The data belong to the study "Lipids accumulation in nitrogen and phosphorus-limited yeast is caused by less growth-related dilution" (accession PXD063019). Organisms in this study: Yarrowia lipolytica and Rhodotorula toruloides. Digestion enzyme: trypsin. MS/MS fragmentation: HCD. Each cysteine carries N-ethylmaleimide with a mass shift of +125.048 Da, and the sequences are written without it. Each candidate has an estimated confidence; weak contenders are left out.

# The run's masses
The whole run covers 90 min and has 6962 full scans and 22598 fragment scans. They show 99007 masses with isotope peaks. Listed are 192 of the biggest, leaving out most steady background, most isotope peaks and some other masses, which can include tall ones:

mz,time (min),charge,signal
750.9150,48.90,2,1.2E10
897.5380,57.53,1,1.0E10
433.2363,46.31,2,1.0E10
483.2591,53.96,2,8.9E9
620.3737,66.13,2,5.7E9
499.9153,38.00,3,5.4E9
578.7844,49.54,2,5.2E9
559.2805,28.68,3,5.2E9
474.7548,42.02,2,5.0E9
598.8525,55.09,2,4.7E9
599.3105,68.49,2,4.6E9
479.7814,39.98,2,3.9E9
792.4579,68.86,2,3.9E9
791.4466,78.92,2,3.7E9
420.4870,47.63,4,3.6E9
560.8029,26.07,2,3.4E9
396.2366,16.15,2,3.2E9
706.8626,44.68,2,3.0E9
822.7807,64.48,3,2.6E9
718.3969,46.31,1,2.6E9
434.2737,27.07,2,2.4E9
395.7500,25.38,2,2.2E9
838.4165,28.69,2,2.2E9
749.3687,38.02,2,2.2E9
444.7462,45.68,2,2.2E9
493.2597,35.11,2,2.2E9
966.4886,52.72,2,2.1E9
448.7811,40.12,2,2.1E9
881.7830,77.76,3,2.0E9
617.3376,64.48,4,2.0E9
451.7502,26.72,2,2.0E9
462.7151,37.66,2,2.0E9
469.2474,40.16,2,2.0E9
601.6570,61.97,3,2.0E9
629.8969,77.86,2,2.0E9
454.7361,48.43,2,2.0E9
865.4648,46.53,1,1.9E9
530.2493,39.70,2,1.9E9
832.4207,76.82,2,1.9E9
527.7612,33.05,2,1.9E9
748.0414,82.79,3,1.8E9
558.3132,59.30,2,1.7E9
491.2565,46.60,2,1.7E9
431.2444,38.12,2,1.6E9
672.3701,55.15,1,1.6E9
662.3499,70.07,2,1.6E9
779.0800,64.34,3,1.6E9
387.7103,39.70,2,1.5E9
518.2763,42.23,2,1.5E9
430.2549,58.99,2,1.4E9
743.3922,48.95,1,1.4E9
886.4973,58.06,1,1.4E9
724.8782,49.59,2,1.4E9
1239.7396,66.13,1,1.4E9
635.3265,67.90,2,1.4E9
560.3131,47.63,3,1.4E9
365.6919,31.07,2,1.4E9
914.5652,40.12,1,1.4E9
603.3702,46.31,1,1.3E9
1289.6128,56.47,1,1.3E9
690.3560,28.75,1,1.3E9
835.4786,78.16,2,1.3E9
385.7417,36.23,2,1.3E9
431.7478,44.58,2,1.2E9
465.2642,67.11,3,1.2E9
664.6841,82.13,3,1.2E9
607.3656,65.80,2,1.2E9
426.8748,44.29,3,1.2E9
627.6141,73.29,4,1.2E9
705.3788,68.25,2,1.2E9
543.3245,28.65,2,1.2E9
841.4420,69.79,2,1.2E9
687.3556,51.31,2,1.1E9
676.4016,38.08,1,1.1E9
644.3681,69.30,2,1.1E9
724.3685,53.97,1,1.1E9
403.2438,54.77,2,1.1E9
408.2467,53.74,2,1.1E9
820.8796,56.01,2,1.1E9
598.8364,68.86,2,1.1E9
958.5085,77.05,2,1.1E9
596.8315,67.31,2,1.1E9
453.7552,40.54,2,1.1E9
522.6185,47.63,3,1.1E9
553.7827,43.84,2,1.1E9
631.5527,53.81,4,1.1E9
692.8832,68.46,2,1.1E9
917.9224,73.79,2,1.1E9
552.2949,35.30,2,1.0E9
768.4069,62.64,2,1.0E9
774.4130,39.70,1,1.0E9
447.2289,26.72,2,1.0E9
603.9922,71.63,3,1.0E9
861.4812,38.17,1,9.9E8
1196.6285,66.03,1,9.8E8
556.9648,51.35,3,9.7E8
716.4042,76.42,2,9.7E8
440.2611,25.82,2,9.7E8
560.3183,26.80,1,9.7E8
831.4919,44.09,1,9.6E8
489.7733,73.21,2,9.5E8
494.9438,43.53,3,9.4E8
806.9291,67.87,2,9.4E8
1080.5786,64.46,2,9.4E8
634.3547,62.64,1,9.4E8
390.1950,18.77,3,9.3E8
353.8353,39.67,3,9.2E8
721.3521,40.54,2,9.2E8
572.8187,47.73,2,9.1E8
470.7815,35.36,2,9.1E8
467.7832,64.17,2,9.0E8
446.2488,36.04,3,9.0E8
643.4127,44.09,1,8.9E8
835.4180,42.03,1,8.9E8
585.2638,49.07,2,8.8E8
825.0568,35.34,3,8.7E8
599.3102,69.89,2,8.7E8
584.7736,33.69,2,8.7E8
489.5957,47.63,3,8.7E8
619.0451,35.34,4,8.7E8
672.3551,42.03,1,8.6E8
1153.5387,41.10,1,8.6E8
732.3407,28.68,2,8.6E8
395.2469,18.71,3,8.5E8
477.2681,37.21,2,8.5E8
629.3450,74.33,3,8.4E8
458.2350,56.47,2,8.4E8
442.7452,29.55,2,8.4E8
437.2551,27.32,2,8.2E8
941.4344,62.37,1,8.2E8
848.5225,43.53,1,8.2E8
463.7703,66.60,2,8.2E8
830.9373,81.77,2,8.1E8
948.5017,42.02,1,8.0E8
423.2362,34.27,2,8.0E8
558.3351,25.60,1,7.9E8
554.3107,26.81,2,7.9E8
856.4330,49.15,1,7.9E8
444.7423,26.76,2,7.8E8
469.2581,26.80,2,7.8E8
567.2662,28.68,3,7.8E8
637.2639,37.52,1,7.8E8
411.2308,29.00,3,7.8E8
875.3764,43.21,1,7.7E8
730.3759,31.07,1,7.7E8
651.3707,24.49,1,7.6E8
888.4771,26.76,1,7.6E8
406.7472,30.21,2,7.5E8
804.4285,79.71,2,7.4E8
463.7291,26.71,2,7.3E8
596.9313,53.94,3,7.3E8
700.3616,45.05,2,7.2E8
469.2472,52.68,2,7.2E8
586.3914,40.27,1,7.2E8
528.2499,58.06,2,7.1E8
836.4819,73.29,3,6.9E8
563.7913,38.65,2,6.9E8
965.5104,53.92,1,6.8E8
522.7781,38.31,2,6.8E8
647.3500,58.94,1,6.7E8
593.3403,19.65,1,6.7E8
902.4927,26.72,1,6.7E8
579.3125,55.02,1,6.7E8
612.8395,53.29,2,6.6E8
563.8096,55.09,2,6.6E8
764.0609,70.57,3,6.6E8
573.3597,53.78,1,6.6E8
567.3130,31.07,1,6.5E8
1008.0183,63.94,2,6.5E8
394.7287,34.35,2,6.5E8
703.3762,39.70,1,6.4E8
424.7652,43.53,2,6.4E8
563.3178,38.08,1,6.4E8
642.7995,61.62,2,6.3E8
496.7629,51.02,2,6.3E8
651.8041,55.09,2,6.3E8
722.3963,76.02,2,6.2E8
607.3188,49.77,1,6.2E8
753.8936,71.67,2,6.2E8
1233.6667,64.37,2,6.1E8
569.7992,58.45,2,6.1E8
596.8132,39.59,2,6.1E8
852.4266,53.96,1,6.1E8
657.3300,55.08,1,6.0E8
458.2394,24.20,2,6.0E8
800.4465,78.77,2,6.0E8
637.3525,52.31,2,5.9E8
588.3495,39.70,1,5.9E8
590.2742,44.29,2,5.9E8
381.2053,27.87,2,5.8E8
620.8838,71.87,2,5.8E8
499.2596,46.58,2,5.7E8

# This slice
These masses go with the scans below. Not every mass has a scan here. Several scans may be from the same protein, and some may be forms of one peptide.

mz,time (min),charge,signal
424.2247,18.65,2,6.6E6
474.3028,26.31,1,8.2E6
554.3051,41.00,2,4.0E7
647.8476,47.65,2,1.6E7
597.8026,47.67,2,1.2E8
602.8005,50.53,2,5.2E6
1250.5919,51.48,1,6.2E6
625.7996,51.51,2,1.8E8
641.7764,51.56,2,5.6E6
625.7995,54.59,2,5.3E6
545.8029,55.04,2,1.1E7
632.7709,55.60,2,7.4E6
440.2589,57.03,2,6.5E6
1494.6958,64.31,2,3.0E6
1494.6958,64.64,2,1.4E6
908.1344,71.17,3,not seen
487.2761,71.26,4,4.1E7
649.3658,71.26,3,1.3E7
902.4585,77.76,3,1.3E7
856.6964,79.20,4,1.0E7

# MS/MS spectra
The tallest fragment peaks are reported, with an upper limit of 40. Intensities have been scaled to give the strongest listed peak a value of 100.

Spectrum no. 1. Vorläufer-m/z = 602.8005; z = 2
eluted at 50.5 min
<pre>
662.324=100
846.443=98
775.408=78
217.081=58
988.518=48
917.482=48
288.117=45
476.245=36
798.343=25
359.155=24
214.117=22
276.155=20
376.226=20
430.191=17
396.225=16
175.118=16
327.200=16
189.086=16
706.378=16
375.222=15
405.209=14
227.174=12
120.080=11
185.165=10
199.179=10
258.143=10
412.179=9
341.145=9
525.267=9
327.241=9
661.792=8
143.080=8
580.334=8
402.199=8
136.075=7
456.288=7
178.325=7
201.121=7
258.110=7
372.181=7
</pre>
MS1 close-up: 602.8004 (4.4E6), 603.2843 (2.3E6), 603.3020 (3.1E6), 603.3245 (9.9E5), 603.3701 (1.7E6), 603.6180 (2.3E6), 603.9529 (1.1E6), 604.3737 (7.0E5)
Marked peaks: 175.118 y1; 405.209 y3; 476.245 y4; 662.324 y5; 775.408 y6; 846.443 y7; 917.482 y8; 988.518 y9; 217.081 b2; 288.117 b3; 359.155 b4; 430.191 b5; 341.145 b4-H2O; 412.179 b5-H2O; 525.267 b6-H2O; 189.086 a2; 402.199 a5; 143.080 int. AA; 214.117 int. AAA; 258.110 int. DAA; 327.200 int. AAAL
Best hit: TDAAALWATER
Conf.: 99%

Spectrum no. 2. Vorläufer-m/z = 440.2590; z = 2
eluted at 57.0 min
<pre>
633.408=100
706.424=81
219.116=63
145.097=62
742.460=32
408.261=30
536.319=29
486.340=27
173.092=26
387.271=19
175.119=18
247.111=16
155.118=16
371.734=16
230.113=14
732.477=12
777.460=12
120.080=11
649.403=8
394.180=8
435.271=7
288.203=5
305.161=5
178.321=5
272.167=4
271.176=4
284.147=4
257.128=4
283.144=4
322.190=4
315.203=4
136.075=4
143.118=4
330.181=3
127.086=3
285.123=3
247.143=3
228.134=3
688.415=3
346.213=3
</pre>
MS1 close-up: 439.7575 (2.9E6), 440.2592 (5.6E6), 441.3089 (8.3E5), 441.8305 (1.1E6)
Marked peaks: 175.119 y1; 288.203 y2; 387.271 y3; 486.340 y4; 633.408 y5; 732.477 y6; 247.111 b2; 394.180 b3; 271.176 y2-NH3; 330.181 b3-CH4SO; 219.116 a2; 408.261 prec-CH4SO++; 247.143 int. VF; 346.213 int. VFV; 120.080 immonium F
Best hit: M(ox)VFVVLR
Conf.: 99%

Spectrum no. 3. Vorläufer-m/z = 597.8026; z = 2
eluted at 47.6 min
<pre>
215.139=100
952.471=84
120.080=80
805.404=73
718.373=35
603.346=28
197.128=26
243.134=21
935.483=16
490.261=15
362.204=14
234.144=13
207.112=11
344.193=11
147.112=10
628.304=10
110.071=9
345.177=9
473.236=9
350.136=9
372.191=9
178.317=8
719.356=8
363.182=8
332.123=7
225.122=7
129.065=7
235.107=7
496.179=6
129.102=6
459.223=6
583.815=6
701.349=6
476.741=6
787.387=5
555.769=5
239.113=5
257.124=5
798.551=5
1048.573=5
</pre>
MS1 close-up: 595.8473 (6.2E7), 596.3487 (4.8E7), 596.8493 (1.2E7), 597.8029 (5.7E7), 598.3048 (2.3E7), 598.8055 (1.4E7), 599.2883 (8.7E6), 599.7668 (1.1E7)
Marked peaks: 147.112 y1; 234.144 y2; 362.204 y3; 490.261 y4; 603.346 y5; 718.373 y6; 805.404 y7; 952.471 y8; 476.741 y8++; 243.134 b2; 129.102 y1-H2O; 344.193 y3-H2O; 345.177 y3-NH3; 473.236 y4-NH3; 701.349 y6-NH3; 787.387 y7-H2O; 225.122 b2-H2O; 372.191 b3-H2O; 459.223 b4-H2O; 215.139 a2; 207.112 int. FS-CO; 235.107 int. FS; 257.124 int. QQ; 332.123 int. FSD-H2O; 350.136 int. FSD; 120.080 immonium F
Best hit: EIFSDLQQSK
Conf.: 99%

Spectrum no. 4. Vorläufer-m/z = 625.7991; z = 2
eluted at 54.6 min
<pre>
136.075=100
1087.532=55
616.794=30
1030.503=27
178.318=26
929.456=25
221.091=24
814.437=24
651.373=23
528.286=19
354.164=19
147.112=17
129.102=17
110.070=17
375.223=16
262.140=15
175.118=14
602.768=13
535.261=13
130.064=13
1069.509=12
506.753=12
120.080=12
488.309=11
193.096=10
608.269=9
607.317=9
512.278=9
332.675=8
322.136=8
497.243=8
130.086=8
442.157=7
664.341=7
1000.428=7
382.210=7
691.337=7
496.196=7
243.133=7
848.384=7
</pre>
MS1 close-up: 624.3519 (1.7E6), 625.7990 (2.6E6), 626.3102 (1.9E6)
Marked peaks: 147.112 y1; 262.140 y2; 375.223 y3; 488.309 y4; 651.373 y5; 814.437 y6; 929.456 y7; 1030.503 y8; 1087.532 y9; 221.091 b2; 322.136 b3; 129.102 y1-H2O; 130.086 y1-NH3; 506.753 y8-H2O++; 1069.509 y9-H2O; 535.261 y9-H2O++; 193.096 a2; 616.794 prec-H2O++; 442.157 int. DYY; 136.075 immonium Y
Best hit: YGTDYYIIDK
Conf.: 99%

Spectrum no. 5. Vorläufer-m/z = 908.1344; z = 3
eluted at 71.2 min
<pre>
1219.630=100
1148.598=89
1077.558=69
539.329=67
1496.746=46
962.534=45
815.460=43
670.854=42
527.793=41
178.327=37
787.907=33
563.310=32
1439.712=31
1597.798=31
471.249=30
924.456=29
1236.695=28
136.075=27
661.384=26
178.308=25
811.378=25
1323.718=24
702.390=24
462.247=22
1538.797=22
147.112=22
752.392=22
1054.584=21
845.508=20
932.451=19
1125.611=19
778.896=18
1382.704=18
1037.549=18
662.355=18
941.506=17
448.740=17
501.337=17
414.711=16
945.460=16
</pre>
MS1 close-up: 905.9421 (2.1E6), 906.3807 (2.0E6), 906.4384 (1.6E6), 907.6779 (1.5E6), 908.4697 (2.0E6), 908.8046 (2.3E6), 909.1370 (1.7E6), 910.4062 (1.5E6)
Marked peaks: 147.112 y1; 501.337 y5; 815.460 y8; 962.534 y9; 1077.558 y10; 1148.598 y11; 1219.630 y12; 1382.704 y13; 1439.712 y14; 1496.746 y15; 1597.798 y16; 414.711 b8++; 941.506 b9; 471.249 b9++; 1054.584 b10; 527.793 b10++; 1125.611 b11; 563.310 b11++; 670.854 b14++; 752.392 b15++; 787.907 b16++; 811.378 b8-NH3; 924.456 b9-NH3; 462.247 b9-H2O++; 1037.549 b10-NH3; 662.355 b14-NH3++; 778.896 b16-H2O++; 945.460 b19-H2O++; 136.075 immonium Y
Best hit: QHTAHGPVILATGGYAADFAQDGLLAK
Conf.: 99%

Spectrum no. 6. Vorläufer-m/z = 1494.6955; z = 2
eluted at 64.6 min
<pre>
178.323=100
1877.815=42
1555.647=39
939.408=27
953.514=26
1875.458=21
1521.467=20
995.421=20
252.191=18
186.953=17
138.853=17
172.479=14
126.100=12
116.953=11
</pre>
Marked peaks: 1555.647 y14; 1877.815 y17; 939.408 y17++; 953.514 b9
Best hit: LLQDAGVQQGTPPQPIGDYDDMNTASEK
Conf.: 60%
Close rivals: another sequence or form 40%

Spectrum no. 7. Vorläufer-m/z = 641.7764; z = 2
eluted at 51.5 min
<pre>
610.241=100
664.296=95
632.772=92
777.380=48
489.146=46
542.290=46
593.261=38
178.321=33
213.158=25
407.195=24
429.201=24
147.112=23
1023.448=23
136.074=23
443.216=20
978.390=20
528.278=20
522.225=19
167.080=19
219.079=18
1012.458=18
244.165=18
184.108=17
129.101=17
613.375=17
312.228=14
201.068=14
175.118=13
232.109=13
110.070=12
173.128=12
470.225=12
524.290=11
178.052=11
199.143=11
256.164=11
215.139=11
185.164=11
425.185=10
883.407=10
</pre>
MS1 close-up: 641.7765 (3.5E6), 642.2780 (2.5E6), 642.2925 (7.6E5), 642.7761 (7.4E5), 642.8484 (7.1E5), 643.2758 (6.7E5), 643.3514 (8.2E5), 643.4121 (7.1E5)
Marked peaks: 147.112 y1; 407.195 y3; 522.225 y4; 593.261 y5; 664.296 y6; 777.380 y7; 129.101 y1-H2O; 256.164 int. IAA
Best hit: QM(ox)CIAADMEK via the M+2 peak
Conf.: 90%

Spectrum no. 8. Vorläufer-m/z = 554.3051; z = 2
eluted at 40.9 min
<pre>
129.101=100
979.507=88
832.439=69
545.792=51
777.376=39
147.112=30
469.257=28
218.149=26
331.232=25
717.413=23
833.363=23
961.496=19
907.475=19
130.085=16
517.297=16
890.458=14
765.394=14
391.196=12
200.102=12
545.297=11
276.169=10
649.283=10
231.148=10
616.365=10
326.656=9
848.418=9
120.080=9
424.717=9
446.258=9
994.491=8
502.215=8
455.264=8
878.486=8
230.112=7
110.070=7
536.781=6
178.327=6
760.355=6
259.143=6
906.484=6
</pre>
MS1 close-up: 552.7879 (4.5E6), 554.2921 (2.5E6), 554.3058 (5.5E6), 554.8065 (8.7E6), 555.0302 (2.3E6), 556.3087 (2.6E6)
Marked peaks: 147.112 y1; 218.149 y2; 331.232 y3; 446.258 y4; 517.297 y5; 616.365 y6; 717.413 y7; 832.439 y8; 979.507 y9; 276.169 b2; 391.196 b3; 777.376 b7; 890.458 b8; 961.496 b9; 129.101 y1-H2O; 130.085 y1-NH3; 259.143 b2-NH3; 760.355 b7-NH3; 545.297 prec-H2O++; 545.792 prec-NH3++; 120.080 immonium F
Best hit: KFDTVADIAK
Conf.: 99%

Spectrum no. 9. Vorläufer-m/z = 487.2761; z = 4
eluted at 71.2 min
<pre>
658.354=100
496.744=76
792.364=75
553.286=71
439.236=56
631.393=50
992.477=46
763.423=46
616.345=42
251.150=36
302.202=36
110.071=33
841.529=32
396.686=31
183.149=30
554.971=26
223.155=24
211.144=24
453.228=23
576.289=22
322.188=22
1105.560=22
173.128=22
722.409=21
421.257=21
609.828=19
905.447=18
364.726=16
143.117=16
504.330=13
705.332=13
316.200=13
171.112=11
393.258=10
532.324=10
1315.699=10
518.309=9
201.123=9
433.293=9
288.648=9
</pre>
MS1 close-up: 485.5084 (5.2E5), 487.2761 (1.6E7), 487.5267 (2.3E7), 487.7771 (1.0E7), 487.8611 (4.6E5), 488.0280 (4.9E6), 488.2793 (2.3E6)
Marked peaks: 576.289 y4; 288.648 y4++; 705.332 y5; 792.364 y6; 396.686 y6++; 905.447 y7; 453.228 y7++; 992.477 y8; 496.744 y8++; 1105.560 y9; 553.286 y9++; 609.828 y10++; 1315.699 y11; 658.354 y11++; 763.423 y13++; 554.971 y14+++; 616.345 y16+++; 171.112 b2; 421.257 b4; 518.309 b5; 631.393 b6; 316.200 b6++; 364.726 b7++; 841.529 b8; 143.117 a2; 173.128 int. LS-CO; 183.149 int. PL-CO; 201.123 int. LS; 211.144 int. PL; 223.155 int. LH-CO; 251.150 int. LH; 322.188 int. ALH; 110.071 immonium H
Best hit: VALHPLPLLSISEHYTR
Conf.: 99%

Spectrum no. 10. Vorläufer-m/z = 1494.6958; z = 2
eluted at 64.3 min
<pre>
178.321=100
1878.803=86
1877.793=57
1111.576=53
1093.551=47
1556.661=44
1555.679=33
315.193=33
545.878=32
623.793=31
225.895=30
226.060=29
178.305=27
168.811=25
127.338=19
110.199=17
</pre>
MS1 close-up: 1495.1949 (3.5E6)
Marked peaks: 1555.679 y14; 1877.793 y17; 1111.576 b11; 1093.551 b11-H2O; 1878.803 y17 isotope
Best hit: LLQDAGVQQGTPPQPIGDYDDMNTASEK
Conf.: 60%
Close rivals: another sequence or form 40%

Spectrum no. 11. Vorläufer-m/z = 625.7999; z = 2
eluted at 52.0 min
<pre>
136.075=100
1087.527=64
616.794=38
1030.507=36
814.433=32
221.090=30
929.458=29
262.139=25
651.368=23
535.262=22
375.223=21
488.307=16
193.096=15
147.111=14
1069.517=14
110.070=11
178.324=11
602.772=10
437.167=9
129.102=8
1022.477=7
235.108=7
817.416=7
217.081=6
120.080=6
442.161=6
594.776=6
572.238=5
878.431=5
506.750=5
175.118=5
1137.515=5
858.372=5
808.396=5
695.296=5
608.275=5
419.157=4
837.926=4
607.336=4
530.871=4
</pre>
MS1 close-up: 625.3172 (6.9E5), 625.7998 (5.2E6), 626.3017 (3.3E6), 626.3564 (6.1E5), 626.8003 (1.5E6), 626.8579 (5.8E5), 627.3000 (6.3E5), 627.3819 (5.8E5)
The same precursor as scan 4, but 3 min earlier. The peaks in common include that scan's y2, y3, y4, y5, y6, y7, y8 and y9.
Marked peaks: 147.111 y1; 262.139 y2; 375.223 y3; 488.307 y4; 651.368 y5; 814.433 y6; 929.458 y7; 1030.507 y8; 1087.527 y9; 221.090 b2; 437.167 b4; 129.102 y1-H2O; 506.750 y8-H2O++; 1069.517 y9-H2O; 535.262 y9-H2O++; 419.157 b4-H2O; 858.372 b7-H2O; 193.096 a2; 616.794 prec-H2O++; 217.081 int. TD; 442.161 int. DYY; 136.075 immonium Y
Best hit: YGTDYYIIDK
Conf.: 99%

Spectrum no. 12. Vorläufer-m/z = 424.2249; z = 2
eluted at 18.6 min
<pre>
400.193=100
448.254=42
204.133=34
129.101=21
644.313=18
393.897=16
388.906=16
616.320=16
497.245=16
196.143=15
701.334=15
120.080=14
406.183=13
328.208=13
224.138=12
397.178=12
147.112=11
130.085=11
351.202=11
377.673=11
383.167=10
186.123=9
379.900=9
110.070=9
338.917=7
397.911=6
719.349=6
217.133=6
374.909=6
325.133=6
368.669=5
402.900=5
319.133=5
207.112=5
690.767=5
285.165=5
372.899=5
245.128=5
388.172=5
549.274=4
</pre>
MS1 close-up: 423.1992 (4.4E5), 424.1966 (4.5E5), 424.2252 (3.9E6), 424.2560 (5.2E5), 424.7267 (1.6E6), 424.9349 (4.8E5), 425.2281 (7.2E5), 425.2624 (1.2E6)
Marked peaks: 147.112 y1; 204.133 y2; 351.202 y3; 448.254 y4; 285.165 b2; 400.193 b3; 497.245 b4; 644.313 b5; 701.334 b6; 129.101 y1-H2O; 130.085 y1-NH3; 186.123 y2-H2O; 383.167 b3-NH3; 616.320 a5; 217.133 int. PF-CO; 245.128 int. PF; 120.080 immonium F
Best hit: RQDPFGK
Conf.: 90%

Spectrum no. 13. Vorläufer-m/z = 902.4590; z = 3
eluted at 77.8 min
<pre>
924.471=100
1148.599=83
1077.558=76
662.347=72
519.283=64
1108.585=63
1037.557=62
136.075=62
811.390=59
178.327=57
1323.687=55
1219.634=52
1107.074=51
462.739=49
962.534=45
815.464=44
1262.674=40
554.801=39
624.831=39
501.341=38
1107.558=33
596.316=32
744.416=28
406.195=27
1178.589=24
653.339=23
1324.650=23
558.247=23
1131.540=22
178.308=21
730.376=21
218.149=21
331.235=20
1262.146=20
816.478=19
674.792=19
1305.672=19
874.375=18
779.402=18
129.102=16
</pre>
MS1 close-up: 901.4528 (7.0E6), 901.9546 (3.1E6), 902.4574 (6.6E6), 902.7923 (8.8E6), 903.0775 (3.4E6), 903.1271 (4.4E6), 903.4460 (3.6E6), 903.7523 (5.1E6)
Compared with scan 5, this peptide measures about 17.03 Da lighter. The peaks in common include that scan's y5, y8, y9, y10, y11 and y12. Shifted by that mass, divided by the ion's charge: scan 5's b8++ to 406.195, b9 to 924.471, b9++ to 462.739, b10 to 1037.557, b10++ to 519.283.
Marked peaks: 218.149 y2; 331.235 y3; 501.341 y5; 815.464 y8; 962.534 y9; 1077.558 y10; 1148.599 y11; 1219.634 y12; 558.247 b5; 811.390 b8; 406.195 b8++; 924.471 b9; 462.739 b9++; 1037.557 b10; 519.283 b10++; 1108.585 b11; 554.801 b11++; 1323.687 b14; 662.347 b14++; 779.402 b16++; 1131.540 b23++; 129.102 y1-H2O; 596.316 b12-H2O++; 624.831 b13-H2O++; 1305.672 b14-H2O; 653.339 b14-H2O++; 136.075 immonium Y
Best hit: (pyro)-QHTAHGPVILATGGYAADFAQDGLLAK
Conf.: 99%

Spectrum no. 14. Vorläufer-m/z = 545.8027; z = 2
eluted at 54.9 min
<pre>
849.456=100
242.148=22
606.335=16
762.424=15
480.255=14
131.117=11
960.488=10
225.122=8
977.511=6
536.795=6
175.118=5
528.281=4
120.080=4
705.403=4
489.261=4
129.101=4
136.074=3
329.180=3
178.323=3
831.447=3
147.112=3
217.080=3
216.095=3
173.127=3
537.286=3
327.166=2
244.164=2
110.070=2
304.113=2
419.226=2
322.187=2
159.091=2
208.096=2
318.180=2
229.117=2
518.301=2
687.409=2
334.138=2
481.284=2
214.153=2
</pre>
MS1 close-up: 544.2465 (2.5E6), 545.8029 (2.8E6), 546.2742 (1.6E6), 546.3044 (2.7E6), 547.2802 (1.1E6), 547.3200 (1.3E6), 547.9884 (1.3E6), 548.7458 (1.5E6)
Marked peaks: 175.118 y1; 322.187 y2; 606.335 y5; 705.403 y6; 762.424 y7; 849.456 y8; 977.511 y9; 489.261 y9++; 242.148 b2; 329.180 b3; 831.447 y8-H2O; 960.488 y9-NH3; 480.255 y9-H2O++; 225.122 b2-NH3; 214.153 a2; 536.795 prec-H2O++; 537.286 prec-NH3++; 216.095 int. QS; 120.080 immonium F
Best hit: IQSGVGNLFR
Conf.: 99%

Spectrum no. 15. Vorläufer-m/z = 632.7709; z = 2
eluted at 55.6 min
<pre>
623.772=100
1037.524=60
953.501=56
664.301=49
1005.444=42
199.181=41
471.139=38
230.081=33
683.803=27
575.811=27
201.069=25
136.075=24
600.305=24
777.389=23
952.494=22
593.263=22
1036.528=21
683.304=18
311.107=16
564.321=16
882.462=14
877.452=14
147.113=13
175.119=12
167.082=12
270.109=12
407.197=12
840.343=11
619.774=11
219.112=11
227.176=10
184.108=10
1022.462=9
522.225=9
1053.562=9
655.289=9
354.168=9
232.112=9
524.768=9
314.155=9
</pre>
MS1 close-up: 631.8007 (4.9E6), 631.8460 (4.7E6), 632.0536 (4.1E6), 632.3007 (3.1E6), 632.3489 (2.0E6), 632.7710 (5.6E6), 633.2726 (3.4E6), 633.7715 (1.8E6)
Marked peaks: 147.113 y1; 407.197 y3; 522.225 y4; 593.263 y5; 664.301 y6; 777.389 y7; 1005.444 y8; 471.139 b3-NH3; 840.343 b7-H2O; 232.112 a2; 623.772 prec-H2O++
Best hit: QMCIAADMEK
Conf.: 99%

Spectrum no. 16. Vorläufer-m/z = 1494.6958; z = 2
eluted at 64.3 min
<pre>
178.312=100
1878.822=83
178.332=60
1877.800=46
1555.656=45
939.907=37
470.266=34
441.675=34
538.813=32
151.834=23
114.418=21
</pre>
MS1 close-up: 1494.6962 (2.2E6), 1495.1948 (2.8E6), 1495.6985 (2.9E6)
Marked peaks: 1555.656 y14; 1877.800 y17; 470.266 b4
Best hit: LLQDAGVQQGTPPQPIGDYDDMNTASEK
Conf.: 60%
Close rivals: another sequence or form 40%

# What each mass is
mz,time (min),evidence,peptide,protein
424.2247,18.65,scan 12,RQDPFGK,fumarate reductase (NADH) (A0A061B9B8)
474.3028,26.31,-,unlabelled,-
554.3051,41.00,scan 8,KFDTVADIAK,fumarate reductase (NADH) (A0A061B9B8)
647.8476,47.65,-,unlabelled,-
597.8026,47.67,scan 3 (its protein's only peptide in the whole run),EIFSDLQQSK,AMP deaminase (A0A0K3CQE8) (rests on one peptide)
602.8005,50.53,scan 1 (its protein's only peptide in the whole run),TDAAALWATER,"Homoaconitase, mitochondrial (A0A061AI12) (rests on one peptide)"
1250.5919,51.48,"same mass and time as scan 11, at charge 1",YGTDYYIIDK,"Aspartate--tRNA ligase, cytoplasmic (A0A2T0AB94)"
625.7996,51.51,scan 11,YGTDYYIIDK,"Aspartate--tRNA ligase, cytoplasmic (A0A2T0AB94)"
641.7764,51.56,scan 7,QM(ox)CIAADMEK via the M+2 peak,"Aspartate--tRNA ligase, cytoplasmic (A0A2T0AB94)"
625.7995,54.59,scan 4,YGTDYYIIDK,"Aspartate--tRNA ligase, cytoplasmic (A0A2T0AB94)"
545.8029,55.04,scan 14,IQSGVGNLFR,"Aspartate--tRNA ligase, cytoplasmic (A0A2T0AB94)"
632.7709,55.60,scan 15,QMCIAADMEK,"Aspartate--tRNA ligase, cytoplasmic (A0A2T0AB94)"
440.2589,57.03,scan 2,M(ox)VFVVLR,"Aspartate--tRNA ligase, cytoplasmic (A0A2T0AB94)"
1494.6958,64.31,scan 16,LLQDAGVQQGTPPQPIGDYDDMNTASEK (uncertain),"Aspartate--tRNA ligase, cytoplasmic (A0A2T0AB94), if the peptide is right"
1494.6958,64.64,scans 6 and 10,LLQDAGVQQGTPPQPIGDYDDMNTASEK (uncertain),"Aspartate--tRNA ligase, cytoplasmic (A0A2T0AB94), if the peptide is right"
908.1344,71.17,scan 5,QHTAHGPVILATGGYAADFAQDGLLAK,fumarate reductase (NADH) (A0A061B9B8)
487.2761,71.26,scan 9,VALHPLPLLSISEHYTR,COP9 signalosome complex subunit 6 (A0A2T0AHL8)
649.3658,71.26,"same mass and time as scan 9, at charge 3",VALHPLPLLSISEHYTR,COP9 signalosome complex subunit 6 (A0A2T0AHL8)
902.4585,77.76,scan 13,(pyro)-QHTAHGPVILATGGYAADFAQDGLLAK,fumarate reductase (NADH) (A0A061B9B8)
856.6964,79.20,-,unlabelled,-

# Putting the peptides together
- Scans 2, 4, 7, 11, 14 and 15: 4 peptides of Aspartate--tRNA ligase, cytoplasmic (AAT19DRAFT_14258, A0A2T0AB94). These scans cover residues 205-211, 326-335, 383-392 and 519-528 of its 636 residues. Scans 6, 10 and 16 may belong here too.
- Scans 5, 8, 12 and 13: 3 peptides of fumarate reductase (NADH) (RHTO0S_11e07008g, A0A061B9B8). These scans cover residues 182-208, 334-343 and 367-373 of its 633 residues.